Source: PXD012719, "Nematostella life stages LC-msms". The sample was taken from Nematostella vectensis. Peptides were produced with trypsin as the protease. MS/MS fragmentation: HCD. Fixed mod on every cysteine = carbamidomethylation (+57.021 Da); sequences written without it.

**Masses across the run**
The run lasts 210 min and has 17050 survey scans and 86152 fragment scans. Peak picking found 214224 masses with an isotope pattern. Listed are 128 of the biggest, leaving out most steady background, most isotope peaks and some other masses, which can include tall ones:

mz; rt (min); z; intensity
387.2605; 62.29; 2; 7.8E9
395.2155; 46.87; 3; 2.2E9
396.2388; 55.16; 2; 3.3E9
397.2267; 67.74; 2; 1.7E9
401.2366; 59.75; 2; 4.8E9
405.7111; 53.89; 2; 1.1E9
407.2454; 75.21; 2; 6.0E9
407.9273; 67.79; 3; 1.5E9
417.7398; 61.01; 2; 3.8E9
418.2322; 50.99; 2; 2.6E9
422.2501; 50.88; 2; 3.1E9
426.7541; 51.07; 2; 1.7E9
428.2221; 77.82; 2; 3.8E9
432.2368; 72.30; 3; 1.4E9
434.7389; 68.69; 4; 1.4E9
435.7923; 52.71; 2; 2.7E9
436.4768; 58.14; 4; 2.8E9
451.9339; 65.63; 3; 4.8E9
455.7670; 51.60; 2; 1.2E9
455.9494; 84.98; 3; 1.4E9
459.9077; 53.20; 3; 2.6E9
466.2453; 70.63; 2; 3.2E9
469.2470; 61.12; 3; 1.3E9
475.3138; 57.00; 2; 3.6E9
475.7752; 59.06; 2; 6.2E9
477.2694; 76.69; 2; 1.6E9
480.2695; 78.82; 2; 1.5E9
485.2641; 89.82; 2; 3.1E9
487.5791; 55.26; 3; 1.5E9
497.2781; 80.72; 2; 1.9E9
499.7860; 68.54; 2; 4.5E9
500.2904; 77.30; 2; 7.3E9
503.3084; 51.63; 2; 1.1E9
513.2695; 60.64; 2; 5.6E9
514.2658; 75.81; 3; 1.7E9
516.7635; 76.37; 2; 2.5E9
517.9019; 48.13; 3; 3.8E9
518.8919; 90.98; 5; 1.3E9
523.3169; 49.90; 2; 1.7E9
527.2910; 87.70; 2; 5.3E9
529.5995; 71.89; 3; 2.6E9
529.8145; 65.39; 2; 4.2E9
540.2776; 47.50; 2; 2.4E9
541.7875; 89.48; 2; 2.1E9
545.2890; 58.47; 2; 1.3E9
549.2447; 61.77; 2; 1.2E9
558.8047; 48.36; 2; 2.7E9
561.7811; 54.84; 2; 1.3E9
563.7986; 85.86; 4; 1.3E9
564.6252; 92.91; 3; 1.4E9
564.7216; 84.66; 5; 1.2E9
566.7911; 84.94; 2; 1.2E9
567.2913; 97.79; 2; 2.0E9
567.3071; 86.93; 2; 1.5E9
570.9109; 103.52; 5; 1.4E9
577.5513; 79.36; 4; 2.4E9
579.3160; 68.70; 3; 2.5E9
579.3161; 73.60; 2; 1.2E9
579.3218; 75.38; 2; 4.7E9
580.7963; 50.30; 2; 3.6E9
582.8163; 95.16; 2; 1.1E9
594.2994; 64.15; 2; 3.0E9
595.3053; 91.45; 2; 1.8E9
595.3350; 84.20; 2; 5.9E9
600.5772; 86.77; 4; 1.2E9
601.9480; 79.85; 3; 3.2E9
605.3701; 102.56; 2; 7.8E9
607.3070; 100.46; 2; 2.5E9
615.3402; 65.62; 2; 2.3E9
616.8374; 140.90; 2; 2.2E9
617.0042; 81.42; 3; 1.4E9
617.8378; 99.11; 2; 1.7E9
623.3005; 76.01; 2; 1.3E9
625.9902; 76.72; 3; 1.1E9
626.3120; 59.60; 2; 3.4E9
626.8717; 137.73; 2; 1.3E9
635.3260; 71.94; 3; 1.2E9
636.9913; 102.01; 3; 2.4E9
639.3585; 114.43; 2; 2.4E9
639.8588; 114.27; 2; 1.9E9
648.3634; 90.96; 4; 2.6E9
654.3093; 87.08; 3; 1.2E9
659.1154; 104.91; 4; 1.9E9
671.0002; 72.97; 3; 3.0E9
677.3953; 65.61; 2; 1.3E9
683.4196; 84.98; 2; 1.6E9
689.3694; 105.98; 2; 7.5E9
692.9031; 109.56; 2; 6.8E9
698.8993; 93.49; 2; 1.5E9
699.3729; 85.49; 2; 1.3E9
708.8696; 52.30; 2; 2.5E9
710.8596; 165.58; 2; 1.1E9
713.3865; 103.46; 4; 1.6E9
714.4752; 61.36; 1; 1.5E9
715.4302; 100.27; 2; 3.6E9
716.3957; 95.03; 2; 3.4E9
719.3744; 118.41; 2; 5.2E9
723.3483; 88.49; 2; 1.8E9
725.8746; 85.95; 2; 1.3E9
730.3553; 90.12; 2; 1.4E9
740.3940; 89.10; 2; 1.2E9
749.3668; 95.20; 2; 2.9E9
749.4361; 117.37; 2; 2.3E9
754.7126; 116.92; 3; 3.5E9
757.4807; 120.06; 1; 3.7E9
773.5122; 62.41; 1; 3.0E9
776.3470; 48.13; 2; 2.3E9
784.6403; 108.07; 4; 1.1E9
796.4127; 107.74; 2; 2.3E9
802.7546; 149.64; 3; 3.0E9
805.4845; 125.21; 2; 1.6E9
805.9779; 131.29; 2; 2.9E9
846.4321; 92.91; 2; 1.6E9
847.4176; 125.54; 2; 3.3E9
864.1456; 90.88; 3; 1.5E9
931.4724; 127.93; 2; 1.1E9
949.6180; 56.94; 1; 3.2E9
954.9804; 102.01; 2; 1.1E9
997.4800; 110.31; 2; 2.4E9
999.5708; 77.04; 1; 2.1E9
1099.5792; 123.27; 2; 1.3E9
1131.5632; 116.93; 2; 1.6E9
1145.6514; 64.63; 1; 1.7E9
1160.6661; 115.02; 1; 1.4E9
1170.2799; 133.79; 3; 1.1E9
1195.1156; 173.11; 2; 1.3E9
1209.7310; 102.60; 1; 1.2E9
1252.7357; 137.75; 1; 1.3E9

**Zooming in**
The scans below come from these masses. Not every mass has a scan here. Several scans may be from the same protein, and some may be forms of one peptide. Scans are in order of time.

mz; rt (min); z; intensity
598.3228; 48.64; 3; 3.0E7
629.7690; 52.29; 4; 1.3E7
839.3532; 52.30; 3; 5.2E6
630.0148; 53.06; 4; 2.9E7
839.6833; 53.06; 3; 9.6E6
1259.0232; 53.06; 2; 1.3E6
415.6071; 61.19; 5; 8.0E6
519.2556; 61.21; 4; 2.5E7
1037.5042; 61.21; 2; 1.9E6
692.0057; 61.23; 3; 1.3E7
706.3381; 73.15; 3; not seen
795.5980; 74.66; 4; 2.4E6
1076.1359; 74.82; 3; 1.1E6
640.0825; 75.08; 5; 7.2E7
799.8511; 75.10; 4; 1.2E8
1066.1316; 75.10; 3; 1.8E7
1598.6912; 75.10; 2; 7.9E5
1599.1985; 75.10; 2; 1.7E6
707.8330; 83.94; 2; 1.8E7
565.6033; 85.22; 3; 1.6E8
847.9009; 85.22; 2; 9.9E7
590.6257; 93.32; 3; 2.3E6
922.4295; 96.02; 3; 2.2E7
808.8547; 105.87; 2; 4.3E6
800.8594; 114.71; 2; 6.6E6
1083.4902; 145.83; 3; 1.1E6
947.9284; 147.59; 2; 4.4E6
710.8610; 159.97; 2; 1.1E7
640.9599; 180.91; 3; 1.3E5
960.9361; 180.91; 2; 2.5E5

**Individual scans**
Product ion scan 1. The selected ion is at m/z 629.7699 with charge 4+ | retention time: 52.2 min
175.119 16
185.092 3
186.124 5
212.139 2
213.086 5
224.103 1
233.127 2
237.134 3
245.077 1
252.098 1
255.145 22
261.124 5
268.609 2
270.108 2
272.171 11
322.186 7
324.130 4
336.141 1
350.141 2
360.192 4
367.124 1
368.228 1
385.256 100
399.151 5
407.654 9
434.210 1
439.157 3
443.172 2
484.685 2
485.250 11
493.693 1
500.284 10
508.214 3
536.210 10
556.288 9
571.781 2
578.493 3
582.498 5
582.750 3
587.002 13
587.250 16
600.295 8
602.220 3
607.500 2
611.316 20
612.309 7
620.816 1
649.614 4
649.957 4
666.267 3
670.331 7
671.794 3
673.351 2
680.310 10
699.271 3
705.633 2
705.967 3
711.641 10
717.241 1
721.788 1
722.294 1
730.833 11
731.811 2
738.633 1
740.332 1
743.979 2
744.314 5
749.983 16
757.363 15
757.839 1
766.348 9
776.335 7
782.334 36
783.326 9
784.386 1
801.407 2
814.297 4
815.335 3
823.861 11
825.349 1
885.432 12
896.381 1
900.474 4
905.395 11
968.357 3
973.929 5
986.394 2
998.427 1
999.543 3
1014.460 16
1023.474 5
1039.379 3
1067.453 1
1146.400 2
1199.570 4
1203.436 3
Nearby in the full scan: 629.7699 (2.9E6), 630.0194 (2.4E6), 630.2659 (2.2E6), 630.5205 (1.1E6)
Top candidate: GNPDGEHYDATCGKEQSNAYFR
Confidence: firm, 99%
Protein: Uncharacterized protein (NEMVEDRAFT_v1g243058, A7S5T2)
Annotation: {"175.119": "y1+ +R", "322.186": "y2+ +F", "485.250": "y3+ +Y", "556.288": "y4+ +A", "670.331": "y5+ +N", "757.363": "y6+ +S", "885.432": "y7+ +Q", "1014.460": "y8+ +E", "571.781": "y9++ +K", "1199.570": "y10+ +G", "600.295": "y10++", "680.310": "y11++ +C", "730.833": "y12++ +T", "766.348": "y13++ +A", "823.861": "y14++ +D", "905.395": "y15++ +Y", "973.929": "y16++ +H", "649.614": "y16+++", "711.641": "y18+++ +GE", "749.983": "y19+++ +D", "782.334": "y20+++ +P", "587.002": "y20++++", "740.332": "y6-NH3+", "434.210": "y7-H2O++", "671.794": "y11-NH3++", "757.839": "y13-NH3++", "896.381": "y15-H2O++", "252.098": "b3-NH3+", "367.124": "b4-NH3+", "1039.379": "b10-NH3+", "270.108": "internal PDG", "324.130": "internal GEH", "399.151": "internal PDGE", "439.157": "internal DGEH", "536.210": "internal PDGEH", "699.271": "internal PDGEHY", "587.250": "y20++++ M+1"}
Probable co-eluting peptide: PYVVQGTPEAAK, charge 2, m/z 630.33; its peaks: b2+ 261.124, b3+ 360.192, y7+ 673.351, y8+ 801.407, y9+ 900.474, y10+ 999.543

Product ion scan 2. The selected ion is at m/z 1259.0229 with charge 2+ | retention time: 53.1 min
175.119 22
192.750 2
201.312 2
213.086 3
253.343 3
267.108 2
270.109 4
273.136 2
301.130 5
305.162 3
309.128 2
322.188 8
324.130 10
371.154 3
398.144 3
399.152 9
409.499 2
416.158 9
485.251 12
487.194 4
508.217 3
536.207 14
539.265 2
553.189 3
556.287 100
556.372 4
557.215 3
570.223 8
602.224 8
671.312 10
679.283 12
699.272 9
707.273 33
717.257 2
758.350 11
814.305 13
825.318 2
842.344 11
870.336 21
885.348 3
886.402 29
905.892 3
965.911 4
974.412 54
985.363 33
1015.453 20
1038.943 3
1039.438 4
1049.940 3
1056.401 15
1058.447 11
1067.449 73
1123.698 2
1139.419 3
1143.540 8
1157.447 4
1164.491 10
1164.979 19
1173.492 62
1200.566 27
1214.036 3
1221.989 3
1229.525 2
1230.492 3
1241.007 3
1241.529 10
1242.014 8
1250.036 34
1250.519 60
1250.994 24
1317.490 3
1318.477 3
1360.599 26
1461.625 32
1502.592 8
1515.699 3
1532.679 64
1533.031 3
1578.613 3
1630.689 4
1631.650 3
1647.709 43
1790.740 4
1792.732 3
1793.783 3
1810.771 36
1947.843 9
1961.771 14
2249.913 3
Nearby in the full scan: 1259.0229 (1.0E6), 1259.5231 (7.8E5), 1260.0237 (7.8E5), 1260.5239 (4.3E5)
Compared with scan 1, this peptide measures about 0.98 Da heavier. The peaks in common include scan 1's y1+, y2+, y3+ and y4+. Shifted by that mass: that scan's y5+ to 671.312, y6+ to 758.350, y7+ to 886.402, y8+ to 1015.453, y10+ to 1200.566.
Top candidate: GNPDGEHYDATCGKEQSN(+0.98)AYFR
Confidence: firm, 99%
Protein: Uncharacterized protein (NEMVEDRAFT_v1g243058, A7S5T2)
Annotation: {"175.119": "y1+ +R", "322.188": "y2+ +F", "485.251": "y3+ +Y", "556.287": "y4+ +A", "671.312": "y5+ +N(+0.98)", "758.350": "y6+ +S", "886.402": "y7+ +Q", "1015.453": "y8+ +E", "1143.540": "y9+ +K", "1200.566": "y10+ +G", "1360.599": "y11+ +C", "1461.625": "y12+ +T", "1532.679": "y13+ +A", "1647.709": "y14+ +D", "1810.771": "y15+ +Y", "905.892": "y15++", "1947.843": "y16+ +H", "974.412": "y16++", "1038.943": "y17++ +E", "1067.449": "y18++ +G", "1173.492": "y20++ +PD", "1230.492": "y21++ +N", "570.223": "b6+", "707.273": "b7+ +H", "870.336": "b8+ +Y", "985.363": "b9+ +D", "1056.401": "b10+ +A", "1157.447": "b11+ +T", "1317.490": "b12+ +C", "1502.592": "b14+ +GK", "1631.650": "b15+ +E", "1961.771": "b18+ +QSN(+0.98)", "305.162": "y2-NH3+", "539.265": "y4-NH3+", "1630.689": "y14-NH3+", "1792.732": "y15-H2O+", "965.911": "y16-NH3++", "1058.447": "y18-H2O++", "1164.491": "y20-H2O++", "1164.979": "y20-NH3++", "1221.989": "y21-NH3++", "553.189": "b6-NH3+", "679.283": "a7+", "842.344": "a8+", "1250.036": "prec-H2O++", "1250.519": "prec-NH3++", "213.086": "internal PD", "267.108": "internal EH", "270.109": "internal PDG", "273.136": "internal HY-CO", "301.130": "internal HY", "324.130": "internal GEH", "399.152": "internal PDGE", "416.158": "internal HYD", "487.194": "internal GEHY", "536.207": "internal PDGEH", "699.272": "internal PDGEHY", "1039.438": "y17++ M+1"}

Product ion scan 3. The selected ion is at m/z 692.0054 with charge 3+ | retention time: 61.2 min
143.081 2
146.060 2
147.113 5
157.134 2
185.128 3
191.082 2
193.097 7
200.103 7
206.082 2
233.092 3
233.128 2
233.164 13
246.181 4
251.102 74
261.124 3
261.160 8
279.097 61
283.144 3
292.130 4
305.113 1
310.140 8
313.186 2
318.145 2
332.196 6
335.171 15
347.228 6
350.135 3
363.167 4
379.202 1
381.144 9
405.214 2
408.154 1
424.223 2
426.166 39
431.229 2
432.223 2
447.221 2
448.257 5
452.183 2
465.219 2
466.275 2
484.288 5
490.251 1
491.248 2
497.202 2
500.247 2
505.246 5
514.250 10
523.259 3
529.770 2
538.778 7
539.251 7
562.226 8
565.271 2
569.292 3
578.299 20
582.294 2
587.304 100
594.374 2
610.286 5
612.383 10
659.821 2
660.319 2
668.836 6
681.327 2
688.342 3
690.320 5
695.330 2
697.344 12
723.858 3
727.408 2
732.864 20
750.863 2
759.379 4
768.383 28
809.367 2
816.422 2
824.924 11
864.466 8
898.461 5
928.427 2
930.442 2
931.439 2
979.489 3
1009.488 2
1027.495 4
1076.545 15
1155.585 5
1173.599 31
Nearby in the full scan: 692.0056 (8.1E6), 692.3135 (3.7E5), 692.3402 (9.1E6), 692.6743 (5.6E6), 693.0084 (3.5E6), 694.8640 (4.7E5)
Top candidate: DYFLAAGYPPDHDKHTVK
Confidence: firm, 99%
Protein: Uncharacterized protein (NEMVEDRAFT_v1g243058, A7S5T2)
Annotation: {"147.113": "y1+ +K", "246.181": "y2+ +V", "347.228": "y3+ +T", "484.288": "y4+ +H", "612.383": "y5+ +K", "727.408": "y6+ +D", "864.466": "y7+ +H", "979.489": "y8+ +D", "490.251": "y8++", "1076.545": "y9+ +P", "538.778": "y9++", "1173.599": "y10+ +P", "587.304": "y10++", "668.836": "y11++ +Y", "697.344": "y12++ +G", "732.864": "y13++ +A", "768.383": "y14++ +A", "824.924": "y15++ +L", "898.461": "y16++ +F", "279.097": "b2+ +DY", "426.166": "b3+ +F", "539.251": "b4+ +L", "610.286": "b5+ +A", "681.327": "b6+ +A", "466.275": "y4-H2O+", "594.374": "y5-H2O+", "424.223": "y7-NH3++", "529.770": "y9-H2O++", "1155.585": "y10-H2O+", "578.299": "y10-H2O++", "660.319": "y11-NH3++", "688.342": "y12-H2O++", "723.858": "y13-H2O++", "759.379": "y14-H2O++", "408.154": "b3-H2O+", "251.102": "a2+", "582.294": "a5+", "143.081": "internal AA", "157.134": "internal LA-CO", "185.128": "internal LA", "200.103": "internal AAG", "233.128": "internal YP-CO", "233.164": "internal FL-CO", "261.124": "internal YP", "261.160": "internal FL", "292.130": "internal AGY", "310.140": "internal PPD", "313.186": "internal LAAG", "318.145": "internal GYP", "332.196": "internal FLA", "363.167": "internal AAGY", "562.226": "internal PPDHD", "690.320": "internal PPDHDK"}

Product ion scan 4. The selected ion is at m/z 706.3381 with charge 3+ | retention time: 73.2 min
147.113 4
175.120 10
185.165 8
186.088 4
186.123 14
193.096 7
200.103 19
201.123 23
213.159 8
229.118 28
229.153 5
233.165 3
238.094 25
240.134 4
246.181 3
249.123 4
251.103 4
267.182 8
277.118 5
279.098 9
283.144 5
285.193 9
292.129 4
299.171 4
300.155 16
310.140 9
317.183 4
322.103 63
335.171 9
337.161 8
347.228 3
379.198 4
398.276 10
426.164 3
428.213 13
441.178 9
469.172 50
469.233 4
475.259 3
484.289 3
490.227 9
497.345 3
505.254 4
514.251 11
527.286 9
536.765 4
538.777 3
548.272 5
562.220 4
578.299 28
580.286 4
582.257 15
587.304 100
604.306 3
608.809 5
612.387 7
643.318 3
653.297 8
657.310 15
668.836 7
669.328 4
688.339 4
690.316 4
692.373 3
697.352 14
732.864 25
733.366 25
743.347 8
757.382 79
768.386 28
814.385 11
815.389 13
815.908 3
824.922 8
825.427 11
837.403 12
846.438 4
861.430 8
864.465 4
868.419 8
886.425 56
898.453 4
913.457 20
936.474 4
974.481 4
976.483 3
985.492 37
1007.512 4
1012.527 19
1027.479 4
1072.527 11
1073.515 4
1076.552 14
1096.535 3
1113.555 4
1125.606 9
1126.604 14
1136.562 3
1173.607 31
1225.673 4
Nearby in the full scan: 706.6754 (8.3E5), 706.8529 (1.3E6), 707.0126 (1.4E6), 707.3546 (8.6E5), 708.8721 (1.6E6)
Compared with scan 3, the neutral mass is about 43.00 Da heavier. The peaks in common include that scan's y10+, y10++, y11++, y12++, y13++, y14++, y15++ and y16++. Moved by the same mass: scan 3's b2+ to 322.103, b3+ to 469.172, b4+ to 582.257, b5+ to 653.297.
Top candidate: (+43.01)-DYFLAAGYPPDHDKHTVK
Confidence: good, 85%
Protein: Uncharacterized protein (NEMVEDRAFT_v1g243058, A7S5T2)
Annotation: {"147.113": "y1+ +K", "246.181": "y2+ +V", "347.228": "y3+ +T", "484.289": "y4+ +H", "612.387": "y5+ +K", "864.465": "y7+ +HD", "1076.552": "y9+ +PD", "538.777": "y9++", "1173.607": "y10+ +P", "587.304": "y10++", "668.836": "y11++ +Y", "697.352": "y12++ +G", "732.864": "y13++ +A", "768.386": "y14++ +A", "824.922": "y15++ +L", "898.453": "y16++ +F", "322.103": "b2+ +(+43.01)-DY", "469.172": "b3+ +F", "582.257": "b4+ +L", "653.297": "b5+ +A", "229.153": "y2-NH3+", "578.299": "y10-H2O++", "688.339": "y12-H2O++", "441.178": "a3+", "200.103": "internal AAG", "292.129": "internal AGY", "310.140": "internal PPD", "690.316": "internal PPDHDK", "733.366": "y13++ M+1", "825.427": "y15++ M+1"}

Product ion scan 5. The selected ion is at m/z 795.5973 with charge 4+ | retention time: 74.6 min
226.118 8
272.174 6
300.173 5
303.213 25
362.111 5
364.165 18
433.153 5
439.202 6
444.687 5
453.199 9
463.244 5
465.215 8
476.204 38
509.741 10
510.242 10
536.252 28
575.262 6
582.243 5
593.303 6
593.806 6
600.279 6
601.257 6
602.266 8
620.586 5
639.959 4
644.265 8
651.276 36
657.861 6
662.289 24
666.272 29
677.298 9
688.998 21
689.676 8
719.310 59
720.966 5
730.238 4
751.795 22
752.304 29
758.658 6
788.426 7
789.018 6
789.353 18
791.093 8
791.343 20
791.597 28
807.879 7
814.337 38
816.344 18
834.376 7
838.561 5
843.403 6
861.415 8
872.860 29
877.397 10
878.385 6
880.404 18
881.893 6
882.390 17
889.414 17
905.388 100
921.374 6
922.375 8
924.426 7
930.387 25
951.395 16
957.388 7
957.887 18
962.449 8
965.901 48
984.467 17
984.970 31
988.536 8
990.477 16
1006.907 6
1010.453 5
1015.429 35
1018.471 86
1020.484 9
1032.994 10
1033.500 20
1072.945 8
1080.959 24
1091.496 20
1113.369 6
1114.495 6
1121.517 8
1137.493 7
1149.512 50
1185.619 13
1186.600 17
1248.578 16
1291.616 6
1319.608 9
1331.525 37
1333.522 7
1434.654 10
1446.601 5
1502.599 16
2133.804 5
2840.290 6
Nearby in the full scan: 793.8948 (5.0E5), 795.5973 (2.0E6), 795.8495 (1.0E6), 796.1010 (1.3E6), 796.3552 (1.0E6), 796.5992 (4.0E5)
Top candidate: RFENDGWLMVADNKGN(-17.03)PDGEHYDATCGK
Confidence: tentative, 40%
Close rivals: RFENDGWLMVADN(-17.03)KGNPDGEHYDATCGK (speculative, 5%)
Positional isomers that this scan does not fully resolve.
Protein: Uncharacterized protein (NEMVEDRAFT_v1g243058, A7S5T2), if the peptide is right
Annotation, assuming the first: {"364.165": "y3+ +CGK", "465.215": "y4+ +T", "536.252": "y5+ +A", "651.276": "y6+ +D", "814.337": "y7+ +Y", "951.395": "y8+ +H", "476.204": "y8++", "752.304": "y14++", "816.344": "y15++ +K", "878.385": "y24+++", "662.289": "b5+", "719.310": "b6+ +G", "905.388": "b7+ +W", "453.199": "b7++", "1018.471": "b8+ +L", "509.741": "b8++", "1149.512": "b9+ +M", "575.262": "b9++", "1248.578": "b10+ +V", "1319.608": "b11+ +A", "1434.654": "b12+ +D", "789.353": "b21+++", "1331.525": "y12-H2O+", "666.272": "y12-H2O++", "922.375": "y17-NH3++", "957.388": "y18-H2O++", "957.887": "y18-NH3++", "1006.907": "y19-H2O++", "1072.945": "y20-NH3++", "444.687": "b7-NH3++", "877.397": "a7+", "990.477": "a8+", "1121.517": "a9+", "791.093": "prec-H2O++++", "791.343": "prec-NH3++++", "272.174": "internal WL-CO", "300.173": "internal WL", "510.242": "b8++ M+1", "791.597": "prec-NH3++++ M+1"}

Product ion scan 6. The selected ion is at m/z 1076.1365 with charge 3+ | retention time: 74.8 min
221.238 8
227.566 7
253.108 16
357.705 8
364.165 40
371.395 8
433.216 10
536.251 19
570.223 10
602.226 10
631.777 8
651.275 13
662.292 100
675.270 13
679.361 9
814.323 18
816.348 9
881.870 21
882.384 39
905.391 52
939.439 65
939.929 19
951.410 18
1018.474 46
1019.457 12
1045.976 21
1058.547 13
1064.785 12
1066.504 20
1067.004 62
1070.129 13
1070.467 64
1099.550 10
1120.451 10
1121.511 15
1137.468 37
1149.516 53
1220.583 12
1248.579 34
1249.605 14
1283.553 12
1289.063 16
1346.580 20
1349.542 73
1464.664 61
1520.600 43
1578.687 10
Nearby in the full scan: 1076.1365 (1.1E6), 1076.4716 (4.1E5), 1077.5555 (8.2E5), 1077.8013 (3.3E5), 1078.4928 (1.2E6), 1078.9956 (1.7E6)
Top candidate: no peptide assigned

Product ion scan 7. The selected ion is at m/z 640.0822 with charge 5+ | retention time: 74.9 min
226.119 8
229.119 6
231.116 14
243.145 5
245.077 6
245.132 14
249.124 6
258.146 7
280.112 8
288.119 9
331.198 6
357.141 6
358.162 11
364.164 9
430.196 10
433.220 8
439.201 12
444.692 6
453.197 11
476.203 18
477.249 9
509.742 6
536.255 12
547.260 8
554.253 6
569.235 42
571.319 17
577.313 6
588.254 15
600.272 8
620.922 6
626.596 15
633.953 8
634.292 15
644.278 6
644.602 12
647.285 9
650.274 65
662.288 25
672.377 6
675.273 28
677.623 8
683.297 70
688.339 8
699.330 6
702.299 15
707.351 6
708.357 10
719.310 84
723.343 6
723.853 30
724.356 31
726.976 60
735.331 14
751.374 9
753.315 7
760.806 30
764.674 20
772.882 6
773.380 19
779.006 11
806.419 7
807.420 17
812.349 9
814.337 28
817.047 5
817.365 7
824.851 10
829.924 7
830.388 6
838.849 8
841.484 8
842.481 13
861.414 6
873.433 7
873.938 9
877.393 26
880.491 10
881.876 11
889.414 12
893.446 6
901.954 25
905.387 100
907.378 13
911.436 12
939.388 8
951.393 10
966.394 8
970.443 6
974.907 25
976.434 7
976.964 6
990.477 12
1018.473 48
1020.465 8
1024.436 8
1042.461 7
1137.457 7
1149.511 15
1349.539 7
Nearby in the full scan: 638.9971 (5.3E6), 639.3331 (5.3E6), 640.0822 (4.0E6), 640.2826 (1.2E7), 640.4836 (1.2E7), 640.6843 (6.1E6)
Top candidate: RFENDGWLMVADNKGNPDGEHYDATCGK
Confidence: firm, 99%
Protein: Uncharacterized protein (NEMVEDRAFT_v1g243058, A7S5T2)
Annotation: {"364.164": "y3+ +CGK", "536.255": "y5+ +AT", "814.337": "y7+ +YD", "951.393": "y8+ +H", "476.203": "y8++", "1137.457": "y10+ +GE", "569.235": "y10++", "1349.539": "y12+ +PD", "675.273": "y12++", "760.806": "y14++ +GN", "824.851": "y15++ +K", "881.876": "y16++ +N", "588.254": "y16+++", "939.388": "y17++ +D", "626.596": "y17+++", "974.907": "y18++ +A", "650.274": "y18+++", "1024.436": "y19++ +V", "683.297": "y19+++", "726.976": "y20+++ +M", "764.674": "y21+++ +L", "433.220": "b3+ +RFE", "547.260": "b4+ +N", "662.288": "b5+ +D", "719.310": "b6+ +G", "905.387": "b7+ +W", "453.197": "b7++", "1018.473": "b8+ +L", "509.742": "b8++", "1149.511": "b9+ +M", "966.394": "y18-NH3++", "644.278": "b5-H2O+", "830.388": "b14-NH3++", "634.292": "a5+", "877.393": "a7+", "990.477": "a8+", "231.116": "internal MV", "243.145": "internal NK", "245.132": "internal LM", "288.119": "internal DAT"}

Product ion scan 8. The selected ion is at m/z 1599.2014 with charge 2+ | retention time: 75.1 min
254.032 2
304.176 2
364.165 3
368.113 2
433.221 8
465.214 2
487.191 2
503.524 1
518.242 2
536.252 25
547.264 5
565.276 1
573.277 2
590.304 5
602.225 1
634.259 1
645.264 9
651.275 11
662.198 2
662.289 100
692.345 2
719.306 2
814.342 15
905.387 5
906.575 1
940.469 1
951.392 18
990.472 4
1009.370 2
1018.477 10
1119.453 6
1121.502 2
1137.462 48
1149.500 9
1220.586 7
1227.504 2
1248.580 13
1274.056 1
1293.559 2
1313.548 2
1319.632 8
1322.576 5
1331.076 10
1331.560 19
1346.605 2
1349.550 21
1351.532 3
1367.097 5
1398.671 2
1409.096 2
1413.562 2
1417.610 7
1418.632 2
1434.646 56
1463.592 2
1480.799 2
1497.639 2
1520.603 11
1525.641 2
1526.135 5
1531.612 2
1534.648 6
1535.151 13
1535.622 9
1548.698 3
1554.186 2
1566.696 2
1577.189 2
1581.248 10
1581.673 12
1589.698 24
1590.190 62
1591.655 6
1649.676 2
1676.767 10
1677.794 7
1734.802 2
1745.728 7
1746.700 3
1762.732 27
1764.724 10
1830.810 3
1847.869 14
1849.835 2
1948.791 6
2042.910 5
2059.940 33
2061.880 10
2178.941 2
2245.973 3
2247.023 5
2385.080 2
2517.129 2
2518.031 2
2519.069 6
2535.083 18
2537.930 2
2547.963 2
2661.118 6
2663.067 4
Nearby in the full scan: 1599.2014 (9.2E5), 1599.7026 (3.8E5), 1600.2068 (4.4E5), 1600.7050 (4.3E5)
Top candidate: RFENDGWLMVADNKGNPDGEHYDATCGK at M+1
Confidence: firm, 99%
Protein: Uncharacterized protein (NEMVEDRAFT_v1g243058, A7S5T2)
Annotation: {"364.165": "y3+ +CGK", "465.214": "y4+ +T", "536.252": "y5+ +A", "651.275": "y6+ +D", "814.342": "y7+ +Y", "951.392": "y8+ +H", "1137.462": "y10+ +GE", "1349.550": "y12+ +PD", "1463.592": "y13+ +N", "1520.603": "y14+ +G", "1762.732": "y16+ +NK", "1948.791": "y18+ +AD", "2178.941": "y20+ +MV", "2535.083": "y23+ +GWL", "304.176": "b2+ +RF", "433.221": "b3+ +E", "547.264": "b4+ +N", "662.289": "b5+ +D", "719.306": "b6+ +G", "905.387": "b7+ +W", "1018.477": "b8+ +L", "1149.500": "b9+ +M", "1248.580": "b10+ +V", "1319.632": "b11+ +A", "1434.646": "b12+ +D", "1548.698": "b13+ +N", "1676.767": "b14+ +K", "1847.869": "b16+ +GN", "2059.940": "b18+ +PD", "2245.973": "b20+ +GE", "2661.118": "b23+ +HYD", "1331.076": "b23++", "1525.641": "b27++", "518.242": "y5-H2O+", "634.259": "y6-NH3+", "1119.453": "y10-H2O+", "1745.728": "y16-NH3+", "2517.129": "y23-H2O+", "2518.031": "y23-NH3+", "645.264": "b5-NH3+", "1417.610": "b12-NH3+", "1830.810": "b16-NH3+", "2042.910": "b18-NH3+", "1322.576": "b23-NH3++", "990.472": "a8+", "1220.586": "a10+", "1589.698": "prec-H2O++", "1590.190": "prec-NH3++", "487.191": "internal GEHY", "1526.135": "b27++ M+1"}

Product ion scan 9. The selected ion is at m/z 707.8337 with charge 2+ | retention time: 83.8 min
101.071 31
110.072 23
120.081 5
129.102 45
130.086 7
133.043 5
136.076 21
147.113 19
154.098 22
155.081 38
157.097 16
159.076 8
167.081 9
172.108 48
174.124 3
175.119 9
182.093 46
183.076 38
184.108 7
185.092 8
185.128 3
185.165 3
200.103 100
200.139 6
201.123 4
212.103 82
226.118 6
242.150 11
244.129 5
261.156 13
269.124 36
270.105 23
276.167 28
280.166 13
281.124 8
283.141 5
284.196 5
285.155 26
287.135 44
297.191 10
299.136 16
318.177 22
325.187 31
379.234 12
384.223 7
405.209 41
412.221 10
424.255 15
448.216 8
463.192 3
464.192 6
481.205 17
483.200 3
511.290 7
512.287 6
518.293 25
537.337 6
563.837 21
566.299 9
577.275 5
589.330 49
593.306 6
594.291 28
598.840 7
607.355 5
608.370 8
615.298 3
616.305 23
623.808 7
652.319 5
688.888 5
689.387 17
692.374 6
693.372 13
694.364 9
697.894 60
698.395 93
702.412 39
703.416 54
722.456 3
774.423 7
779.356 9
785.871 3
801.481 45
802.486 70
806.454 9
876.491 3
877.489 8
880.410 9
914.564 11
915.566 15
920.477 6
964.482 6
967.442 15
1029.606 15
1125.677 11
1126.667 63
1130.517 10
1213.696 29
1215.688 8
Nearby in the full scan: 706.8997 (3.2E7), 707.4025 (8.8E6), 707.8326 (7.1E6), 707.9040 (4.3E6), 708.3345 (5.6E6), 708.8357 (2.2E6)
Top candidate: (+43.01)-LQYSTYPAGDTR
Confidence: tentative, 40%
Protein: Uncharacterized protein (NEMVEDRAFT_v1g243058, A7S5T2), if the peptide is right
Annotation: {"175.119": "y1+ +R", "276.167": "y2+ +T", "616.305": "y6+", "779.356": "y7+ +Y", "880.410": "y8+ +T", "1130.517": "y10+ +YS", "157.097": "b1+ +(+43.01)-L", "285.155": "b2+ +Q", "448.216": "b3+ +Y", "967.442": "b8+", "129.102": "a1+", "101.071": "Imm-Q", "136.076": "Imm-Y"}

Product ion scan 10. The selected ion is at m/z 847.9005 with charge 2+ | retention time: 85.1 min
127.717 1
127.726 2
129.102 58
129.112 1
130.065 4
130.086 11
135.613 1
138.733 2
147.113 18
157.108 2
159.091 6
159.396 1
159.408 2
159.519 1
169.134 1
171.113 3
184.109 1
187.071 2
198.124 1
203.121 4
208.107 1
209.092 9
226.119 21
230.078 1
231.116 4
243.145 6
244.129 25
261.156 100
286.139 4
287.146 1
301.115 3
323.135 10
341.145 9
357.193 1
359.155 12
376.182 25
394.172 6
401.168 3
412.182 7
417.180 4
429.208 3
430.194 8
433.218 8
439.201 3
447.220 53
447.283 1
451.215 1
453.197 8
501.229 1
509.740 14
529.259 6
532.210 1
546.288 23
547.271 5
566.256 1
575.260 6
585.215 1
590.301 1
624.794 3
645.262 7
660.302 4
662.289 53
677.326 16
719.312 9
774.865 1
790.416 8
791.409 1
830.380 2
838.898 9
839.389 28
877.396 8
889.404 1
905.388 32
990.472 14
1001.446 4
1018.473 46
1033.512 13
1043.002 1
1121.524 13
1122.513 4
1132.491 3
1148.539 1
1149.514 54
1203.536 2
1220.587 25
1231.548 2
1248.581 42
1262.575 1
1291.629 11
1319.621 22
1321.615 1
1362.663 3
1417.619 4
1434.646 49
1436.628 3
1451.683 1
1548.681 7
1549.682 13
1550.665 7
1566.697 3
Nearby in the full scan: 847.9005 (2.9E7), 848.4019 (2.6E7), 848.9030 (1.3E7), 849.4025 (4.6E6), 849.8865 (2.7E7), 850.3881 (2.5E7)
Compared with scan 7, the neutral mass is about 1501.59 Da lighter. Shared peaks include that scan's b3+, b5+, b6+, b7+, b7++, b8+, b8++ and b9+.
Top candidate: RFENDGWLMVADNK
Confidence: firm, 99%
Protein: Uncharacterized protein (NEMVEDRAFT_v1g243058, A7S5T2)
Annotation: {"147.113": "y1+ +K", "261.156": "y2+ +N", "376.182": "y3+ +D", "447.220": "y4+ +A", "546.288": "y5+ +V", "677.326": "y6+ +M", "790.416": "y7+ +L", "1033.512": "y9+ +GW", "1148.539": "y10+ +D", "1262.575": "y11+ +N", "433.218": "b3+ +RFE", "662.289": "b5+ +ND", "719.312": "b6+ +G", "905.388": "b7+ +W", "453.197": "b7++", "1018.473": "b8+ +L", "509.740": "b8++", "1149.514": "b9+ +M", "575.260": "b9++", "1248.581": "b10+ +V", "624.794": "b10++", "1319.621": "b11+ +A", "1434.646": "b12+ +D", "1548.681": "b13+ +N", "129.102": "y1-H2O+", "130.086": "y1-NH3+", "243.145": "y2-H2O+", "244.129": "y2-NH3+", "359.155": "y3-NH3+", "429.208": "y4-H2O+", "430.194": "y4-NH3+", "287.146": "b2-NH3+", "645.262": "b5-NH3+", "1001.446": "b8-NH3+", "501.229": "b8-NH3++", "1132.491": "b9-NH3+", "566.256": "b9-H2O++", "1231.548": "b10-NH3+", "1417.619": "b12-NH3+", "129.112": "a1+", "877.396": "a7+", "990.472": "a8+", "1121.524": "a9+", "1220.587": "a10+", "1291.629": "a11+", "838.898": "prec-H2O++", "839.389": "prec-NH3++", "171.113": "internal VA", "187.071": "internal AD", "203.121": "internal MV-CO", "230.078": "internal ND", "231.116": "internal MV", "286.139": "internal VAD", "301.115": "internal ADN", "357.193": "internal GWL", "417.180": "internal MVAD", "159.091": "Imm-W", "1549.682": "b13+ M+1"}

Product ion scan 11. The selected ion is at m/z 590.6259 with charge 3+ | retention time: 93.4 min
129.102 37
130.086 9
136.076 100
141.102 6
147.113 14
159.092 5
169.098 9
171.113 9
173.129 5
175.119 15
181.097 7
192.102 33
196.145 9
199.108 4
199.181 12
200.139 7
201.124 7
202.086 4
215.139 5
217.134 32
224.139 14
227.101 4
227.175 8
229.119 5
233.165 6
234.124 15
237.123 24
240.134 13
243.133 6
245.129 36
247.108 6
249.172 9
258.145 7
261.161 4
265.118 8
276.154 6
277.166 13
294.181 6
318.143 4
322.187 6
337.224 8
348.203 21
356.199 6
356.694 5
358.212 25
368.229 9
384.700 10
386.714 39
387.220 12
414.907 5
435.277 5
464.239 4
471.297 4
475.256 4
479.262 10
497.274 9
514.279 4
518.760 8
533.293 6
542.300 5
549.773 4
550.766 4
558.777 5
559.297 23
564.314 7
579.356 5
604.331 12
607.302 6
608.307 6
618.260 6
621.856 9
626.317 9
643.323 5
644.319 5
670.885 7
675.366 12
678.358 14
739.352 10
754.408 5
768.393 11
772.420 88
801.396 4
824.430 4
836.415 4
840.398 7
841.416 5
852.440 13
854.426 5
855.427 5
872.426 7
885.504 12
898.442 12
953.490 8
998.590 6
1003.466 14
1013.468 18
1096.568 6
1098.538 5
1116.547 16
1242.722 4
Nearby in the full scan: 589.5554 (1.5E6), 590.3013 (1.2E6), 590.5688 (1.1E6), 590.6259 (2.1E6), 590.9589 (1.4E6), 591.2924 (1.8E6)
Top candidate: (+26.02)-IHAPNPTDGYNEIFR
Confidence: good, 85%
Protein: Uncharacterized protein (NEMVEDRAFT_v1g243058, A7S5T2)
Annotation: {"175.119": "y1+ +R", "322.187": "y2+ +F", "564.314": "y4+ +EI", "678.358": "y5+ +N", "841.416": "y6+ +Y", "898.442": "y7+ +G", "1013.468": "y8+ +D", "277.166": "b2+ +(+26.02)-IH", "348.203": "b3+ +A", "559.297": "b5+ +PN", "872.426": "b8+ +PTD", "249.172": "a2+", "136.076": "Imm-Y"}

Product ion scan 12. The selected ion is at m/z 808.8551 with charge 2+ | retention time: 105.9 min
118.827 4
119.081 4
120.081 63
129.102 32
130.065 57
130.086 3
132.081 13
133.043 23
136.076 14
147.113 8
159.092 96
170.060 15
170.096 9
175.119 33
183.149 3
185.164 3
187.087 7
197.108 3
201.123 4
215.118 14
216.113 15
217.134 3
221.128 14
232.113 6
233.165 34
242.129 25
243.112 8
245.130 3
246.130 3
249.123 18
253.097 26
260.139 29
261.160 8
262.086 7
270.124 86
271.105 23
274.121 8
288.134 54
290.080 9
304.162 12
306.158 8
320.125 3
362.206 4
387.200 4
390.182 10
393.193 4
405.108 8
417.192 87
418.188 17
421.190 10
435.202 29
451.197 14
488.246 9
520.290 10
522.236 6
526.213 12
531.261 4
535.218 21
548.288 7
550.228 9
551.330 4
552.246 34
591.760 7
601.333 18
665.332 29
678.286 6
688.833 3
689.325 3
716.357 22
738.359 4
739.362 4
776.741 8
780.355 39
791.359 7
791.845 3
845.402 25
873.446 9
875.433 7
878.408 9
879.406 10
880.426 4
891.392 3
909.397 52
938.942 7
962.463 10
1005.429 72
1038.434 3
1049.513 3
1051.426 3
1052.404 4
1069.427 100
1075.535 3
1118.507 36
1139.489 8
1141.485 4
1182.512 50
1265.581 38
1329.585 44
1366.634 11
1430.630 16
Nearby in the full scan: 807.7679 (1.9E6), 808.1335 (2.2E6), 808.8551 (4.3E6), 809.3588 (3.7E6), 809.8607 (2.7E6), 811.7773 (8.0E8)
Top candidate: WTFLCEDLTM(+15.99)ER
Confidence: firm, 99%
Protein: Uncharacterized protein (NEMVEDRAFT_v1g243058, A7S5T2)
Annotation: {"175.119": "y1+ +R", "304.162": "y2+ +E", "451.197": "y3+ +M(+15.99)", "552.246": "y4+ +T", "665.332": "y5+ +L", "780.355": "y6+ +D", "909.397": "y7+ +E", "1069.427": "y8+ +C", "535.218": "y8++", "1182.512": "y9+ +L", "591.760": "y9++", "1329.585": "y10+ +F", "1430.630": "y11+ +T", "288.134": "b2+ +WT", "435.202": "b3+ +F", "548.288": "b4+ +L", "387.200": "y3-CH4SO+", "488.246": "y4-CH4SO+", "601.333": "y5-CH4SO+", "716.357": "y6-CH4SO+", "845.402": "y7-CH4SO+", "891.392": "y7-H2O+", "1005.429": "y8-CH4SO+", "1051.426": "y8-H2O+", "1052.404": "y8-NH3+", "526.213": "y8-H2O++", "1118.507": "y9-CH4SO+", "1265.581": "y10-CH4SO+", "1366.634": "y11-CH4SO+", "270.124": "b2-H2O+", "417.192": "b3-H2O+", "260.139": "a2+", "520.290": "a4+", "221.128": "internal TF-CO", "233.165": "internal FL-CO", "249.123": "internal TF", "261.160": "internal FL", "262.086": "internal CE-CO", "274.121": "internal LC", "290.080": "internal CE", "362.206": "internal TFL", "405.108": "internal CED", "421.190": "internal FLC", "522.236": "internal TFLC", "120.081": "Imm-F", "133.043": "Imm-C(cam)", "159.092": "Imm-W"}

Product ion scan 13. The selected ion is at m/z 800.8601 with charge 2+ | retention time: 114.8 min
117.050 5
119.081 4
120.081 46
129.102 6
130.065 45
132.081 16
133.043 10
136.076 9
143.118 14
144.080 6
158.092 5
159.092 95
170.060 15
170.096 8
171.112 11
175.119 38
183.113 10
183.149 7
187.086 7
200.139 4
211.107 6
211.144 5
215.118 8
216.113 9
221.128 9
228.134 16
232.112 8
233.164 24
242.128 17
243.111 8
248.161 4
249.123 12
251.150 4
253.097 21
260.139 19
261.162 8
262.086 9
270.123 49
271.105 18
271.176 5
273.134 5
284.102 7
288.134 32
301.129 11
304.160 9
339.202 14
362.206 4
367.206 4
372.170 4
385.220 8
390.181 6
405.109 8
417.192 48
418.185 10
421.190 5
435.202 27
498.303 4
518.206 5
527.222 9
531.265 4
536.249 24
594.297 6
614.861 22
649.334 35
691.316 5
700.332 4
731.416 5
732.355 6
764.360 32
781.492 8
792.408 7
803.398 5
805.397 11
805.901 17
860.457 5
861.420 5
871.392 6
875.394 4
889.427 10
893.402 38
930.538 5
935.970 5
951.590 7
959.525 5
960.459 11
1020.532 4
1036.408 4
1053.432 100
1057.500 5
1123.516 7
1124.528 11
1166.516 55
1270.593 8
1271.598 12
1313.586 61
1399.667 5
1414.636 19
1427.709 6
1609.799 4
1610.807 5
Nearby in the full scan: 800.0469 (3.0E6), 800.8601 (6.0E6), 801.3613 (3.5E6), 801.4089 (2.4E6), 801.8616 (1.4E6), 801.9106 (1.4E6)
Against scan 12, this peptide measures about 15.99 Da lighter. Shared peaks include that scan's b2+, b3+, y1+ and y2+. Shifted by that mass: scan 12's y4+ to 536.249, y5+ to 649.334, y6+ to 764.360, y7+ to 893.402, y8+ to 1053.432.
Top candidate: WTFLCEDLTMER
Confidence: firm, 99%
Protein: Uncharacterized protein (NEMVEDRAFT_v1g243058, A7S5T2)
Annotation: {"175.119": "y1+ +R", "304.160": "y2+ +E", "536.249": "y4+ +TM", "649.334": "y5+ +L", "764.360": "y6+ +D", "893.402": "y7+ +E", "1053.432": "y8+ +C", "527.222": "y8++", "1313.586": "y10+ +FL", "1414.636": "y11+ +T", "288.134": "b2+ +WT", "435.202": "b3+ +F", "1166.516": "b9+", "158.092": "y1-NH3+", "875.394": "y7-H2O+", "1036.408": "y8-NH3+", "270.123": "b2-H2O+", "417.192": "b3-H2O+", "260.139": "a2+", "221.128": "internal TF-CO", "233.164": "internal FL-CO", "249.123": "internal TF", "261.162": "internal FL", "362.206": "internal TFL", "405.109": "internal CED", "421.190": "internal FLC", "120.081": "Imm-F", "133.043": "Imm-C(cam)", "159.092": "Imm-W"}

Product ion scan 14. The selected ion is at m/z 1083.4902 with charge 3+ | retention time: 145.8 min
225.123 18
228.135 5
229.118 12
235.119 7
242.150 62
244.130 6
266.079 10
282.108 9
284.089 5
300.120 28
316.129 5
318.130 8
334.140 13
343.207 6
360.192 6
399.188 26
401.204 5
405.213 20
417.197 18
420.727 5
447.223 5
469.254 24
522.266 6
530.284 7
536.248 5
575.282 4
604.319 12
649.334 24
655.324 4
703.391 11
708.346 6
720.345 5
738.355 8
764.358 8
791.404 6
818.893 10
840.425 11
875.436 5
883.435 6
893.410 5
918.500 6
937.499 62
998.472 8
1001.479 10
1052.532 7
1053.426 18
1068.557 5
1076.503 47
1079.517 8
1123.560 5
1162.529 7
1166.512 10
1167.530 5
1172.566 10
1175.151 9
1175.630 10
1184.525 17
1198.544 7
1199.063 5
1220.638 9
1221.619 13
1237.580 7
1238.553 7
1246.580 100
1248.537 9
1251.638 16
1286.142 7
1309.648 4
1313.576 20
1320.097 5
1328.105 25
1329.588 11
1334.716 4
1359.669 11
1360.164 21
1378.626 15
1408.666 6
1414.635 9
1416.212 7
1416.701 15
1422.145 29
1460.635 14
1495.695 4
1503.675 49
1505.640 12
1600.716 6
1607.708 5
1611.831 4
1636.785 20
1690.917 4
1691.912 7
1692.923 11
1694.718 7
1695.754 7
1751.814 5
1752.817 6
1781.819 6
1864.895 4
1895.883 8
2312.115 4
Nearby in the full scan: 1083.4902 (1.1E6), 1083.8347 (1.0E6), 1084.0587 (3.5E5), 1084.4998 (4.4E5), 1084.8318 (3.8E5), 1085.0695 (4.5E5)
Top candidate: LQYSTYPAGDTRFFWTFLCEDLTMER at M+1
Confidence: good, 90%
Protein: Uncharacterized protein (NEMVEDRAFT_v1g243058, A7S5T2)
Annotation: {"536.248": "y4+", "649.334": "y5+ +L", "764.358": "y6+ +D", "893.410": "y7+ +E", "1053.426": "y8+ +C", "1166.512": "y9+ +L", "1313.576": "y10+ +F", "1414.635": "y11+ +T", "1600.716": "y12+ +W", "1076.503": "y16++", "1162.529": "y18++ +GD", "1246.580": "y20++ +PA", "1328.105": "y21++ +Y", "1378.626": "y22++ +T", "1422.145": "y23++ +S", "1503.675": "y24++ +Y", "242.150": "b2+ +LQ", "405.213": "b3+ +Y", "225.123": "b2-NH3+", "575.282": "b5-H2O+", "229.118": "internal DL"}

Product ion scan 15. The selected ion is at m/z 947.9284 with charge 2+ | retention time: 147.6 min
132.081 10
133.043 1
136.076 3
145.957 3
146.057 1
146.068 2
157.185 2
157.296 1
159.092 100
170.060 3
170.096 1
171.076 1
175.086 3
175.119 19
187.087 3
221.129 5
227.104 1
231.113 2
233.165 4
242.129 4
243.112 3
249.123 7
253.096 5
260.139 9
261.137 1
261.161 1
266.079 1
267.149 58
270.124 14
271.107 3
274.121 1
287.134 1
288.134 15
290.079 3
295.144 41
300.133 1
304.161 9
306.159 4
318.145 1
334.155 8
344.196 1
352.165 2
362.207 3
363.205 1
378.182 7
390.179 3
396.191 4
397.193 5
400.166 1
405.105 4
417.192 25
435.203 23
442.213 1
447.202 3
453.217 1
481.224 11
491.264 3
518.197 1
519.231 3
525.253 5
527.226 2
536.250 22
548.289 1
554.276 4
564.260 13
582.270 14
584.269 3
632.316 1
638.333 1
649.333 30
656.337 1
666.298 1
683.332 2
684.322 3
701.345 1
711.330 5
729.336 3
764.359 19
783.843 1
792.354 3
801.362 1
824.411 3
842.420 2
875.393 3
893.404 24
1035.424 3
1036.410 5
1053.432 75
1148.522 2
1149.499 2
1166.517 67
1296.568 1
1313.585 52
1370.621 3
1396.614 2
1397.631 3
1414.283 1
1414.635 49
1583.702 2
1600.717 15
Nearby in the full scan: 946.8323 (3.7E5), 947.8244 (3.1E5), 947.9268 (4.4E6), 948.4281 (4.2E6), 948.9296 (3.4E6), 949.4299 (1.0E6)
Compared with scan 13, this peptide measures about 294.14 Da heavier. The peaks in common include that scan's y2+, y4+, y5+, y6+, y7+, y8+, y10+ and y11+. Shifted by that mass: that scan's b2+ to 582.270 (b4+ here), b3+ to 729.336 (b5+ here).
Top candidate: FFWTFLCEDLTMER
Confidence: firm, 99%
Protein: Uncharacterized protein (NEMVEDRAFT_v1g243058, A7S5T2)
Annotation: {"175.119": "y1+ +R", "304.161": "y2+ +E", "435.203": "y3+ +M", "536.250": "y4+ +T", "649.333": "y5+ +L", "764.359": "y6+ +D", "893.404": "y7+ +E", "447.202": "y7++", "1053.432": "y8+ +C", "1166.517": "y9+ +L", "1313.585": "y10+ +F", "1414.635": "y11+ +T", "1600.717": "y12+ +W", "295.144": "b2+ +FF", "481.224": "b3+ +W", "582.270": "b4+ +T", "729.336": "b5+ +F", "842.420": "b6+ +L", "287.134": "y2-NH3+", "417.192": "y3-H2O+", "875.393": "y7-H2O+", "1035.424": "y8-H2O+", "1036.410": "y8-NH3+", "1149.499": "y9-NH3+", "1296.568": "y10-NH3+", "1396.614": "y11-H2O+", "792.354": "y12-NH3++", "564.260": "b4-H2O+", "711.330": "b5-H2O+", "824.411": "b6-H2O+", "267.149": "a2+", "554.276": "a4+", "701.345": "a5+", "221.129": "internal TF-CO", "231.113": "internal TF-H2O", "233.165": "internal FL-CO", "249.123": "internal TF", "260.139": "internal WT-CO", "261.161": "internal FL", "270.124": "internal WT-H2O", "274.121": "internal LC", "288.134": "internal WT", "290.079": "internal CE", "306.159": "internal FW-CO", "334.155": "internal FW", "344.196": "internal TFL-H2O", "362.207": "internal TFL", "405.105": "internal CED", "548.289": "internal WTFL", "133.043": "Imm-C(cam)", "159.092": "Imm-W"}

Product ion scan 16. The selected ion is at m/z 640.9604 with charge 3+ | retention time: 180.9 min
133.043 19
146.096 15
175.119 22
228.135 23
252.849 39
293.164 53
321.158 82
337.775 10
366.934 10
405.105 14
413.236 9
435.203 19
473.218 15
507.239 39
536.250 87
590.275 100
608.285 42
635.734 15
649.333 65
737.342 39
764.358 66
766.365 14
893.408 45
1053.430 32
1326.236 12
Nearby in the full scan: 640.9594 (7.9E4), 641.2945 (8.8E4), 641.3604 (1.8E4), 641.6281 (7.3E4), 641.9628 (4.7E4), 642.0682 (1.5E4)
Against scan 15, the neutral mass is about 26.02 Da heavier. Shared peaks include that scan's y1+, y3+, y4+, y5+, y6+, y7+ and y8+. Shifted by that mass: scan 15's b2+ to 321.158, b3+ to 507.239, b4+ to 608.285.
Top candidate: (+26.02)-FFWTFLCEDLTMER
Confidence: good, 90%
Protein: Uncharacterized protein (NEMVEDRAFT_v1g243058, A7S5T2)
Annotation: {"175.119": "y1+ +R", "435.203": "y3+ +ME", "536.250": "y4+ +T", "649.333": "y5+ +L", "764.358": "y6+ +D", "893.408": "y7+ +E", "1053.430": "y8+ +C", "321.158": "b2+ +(+26.02)-FF", "507.239": "b3+ +W", "608.285": "b4+ +T", "590.275": "b4-H2O+", "737.342": "b5-H2O+", "146.096": "a1+", "293.164": "a2+", "405.105": "internal CED", "133.043": "Imm-C(cam)"}

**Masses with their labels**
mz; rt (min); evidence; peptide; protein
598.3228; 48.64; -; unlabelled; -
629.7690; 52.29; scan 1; GNPDGEHYDATCGKEQSNAYFR; Uncharacterized protein (A7S5T2)
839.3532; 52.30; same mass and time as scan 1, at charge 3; GNPDGEHYDATCGKEQSNAYFR; Uncharacterized protein (A7S5T2)
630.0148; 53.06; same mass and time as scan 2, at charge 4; GNPDGEHYDATCGKEQSN(+0.98)AYFR; Uncharacterized protein (A7S5T2)
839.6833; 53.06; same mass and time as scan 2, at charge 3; GNPDGEHYDATCGKEQSN(+0.98)AYFR; Uncharacterized protein (A7S5T2)
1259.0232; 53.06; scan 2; GNPDGEHYDATCGKEQSN(+0.98)AYFR; Uncharacterized protein (A7S5T2)
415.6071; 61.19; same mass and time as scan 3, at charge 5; DYFLAAGYPPDHDKHTVK; Uncharacterized protein (A7S5T2)
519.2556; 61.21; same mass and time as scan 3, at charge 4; DYFLAAGYPPDHDKHTVK; Uncharacterized protein (A7S5T2)
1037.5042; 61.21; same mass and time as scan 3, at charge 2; DYFLAAGYPPDHDKHTVK; Uncharacterized protein (A7S5T2)
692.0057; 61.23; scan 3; DYFLAAGYPPDHDKHTVK; Uncharacterized protein (A7S5T2)
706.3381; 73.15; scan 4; (+43.01)-DYFLAAGYPPDHDKHTVK; Uncharacterized protein (A7S5T2)
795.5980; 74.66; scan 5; RFENDGWLMVADNKGN(-17.03)PDGEHYDATCGK (only a guess); Uncharacterized protein (A7S5T2), if the peptide is right
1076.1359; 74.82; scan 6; unlabelled; -
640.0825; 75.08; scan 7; RFENDGWLMVADNKGNPDGEHYDATCGK; Uncharacterized protein (A7S5T2)
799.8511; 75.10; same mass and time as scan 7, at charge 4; RFENDGWLMVADNKGNPDGEHYDATCGK; Uncharacterized protein (A7S5T2)
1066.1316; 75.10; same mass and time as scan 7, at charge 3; RFENDGWLMVADNKGNPDGEHYDATCGK; Uncharacterized protein (A7S5T2)
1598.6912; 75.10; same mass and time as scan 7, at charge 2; RFENDGWLMVADNKGNPDGEHYDATCGK; Uncharacterized protein (A7S5T2)
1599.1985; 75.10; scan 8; RFENDGWLMVADNKGNPDGEHYDATCGK at M+1; Uncharacterized protein (A7S5T2)
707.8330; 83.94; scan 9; (+43.01)-LQYSTYPAGDTR (only a guess); Uncharacterized protein (A7S5T2), if the peptide is right
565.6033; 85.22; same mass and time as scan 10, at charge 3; RFENDGWLMVADNK; Uncharacterized protein (A7S5T2)
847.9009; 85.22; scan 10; RFENDGWLMVADNK; Uncharacterized protein (A7S5T2)
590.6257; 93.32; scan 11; (+26.02)-IHAPNPTDGYNEIFR; Uncharacterized protein (A7S5T2)
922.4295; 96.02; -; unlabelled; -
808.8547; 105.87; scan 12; WTFLCEDLTM(+15.99)ER; Uncharacterized protein (A7S5T2)
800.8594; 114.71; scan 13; WTFLCEDLTMER; Uncharacterized protein (A7S5T2)
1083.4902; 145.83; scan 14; LQYSTYPAGDTRFFWTFLCEDLTMER at M+1; Uncharacterized protein (A7S5T2)
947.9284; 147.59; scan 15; FFWTFLCEDLTMER; Uncharacterized protein (A7S5T2)
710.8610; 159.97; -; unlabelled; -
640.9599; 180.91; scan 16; (+26.02)-FFWTFLCEDLTMER; Uncharacterized protein (A7S5T2)
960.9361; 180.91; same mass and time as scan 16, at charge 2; (+26.02)-FFWTFLCEDLTMER; Uncharacterized protein (A7S5T2)

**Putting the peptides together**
- Scans 1, 2, 3, 4, 7, 8, 10, 11, 12, 13, 14, 15 and 16: 8 peptides of Uncharacterized protein (NEMVEDRAFT_v1g243058, A7S5T2). These scans cover residues 96-139 and 146-196 of its 329 residues. Scans 5 and 9 may belong here too.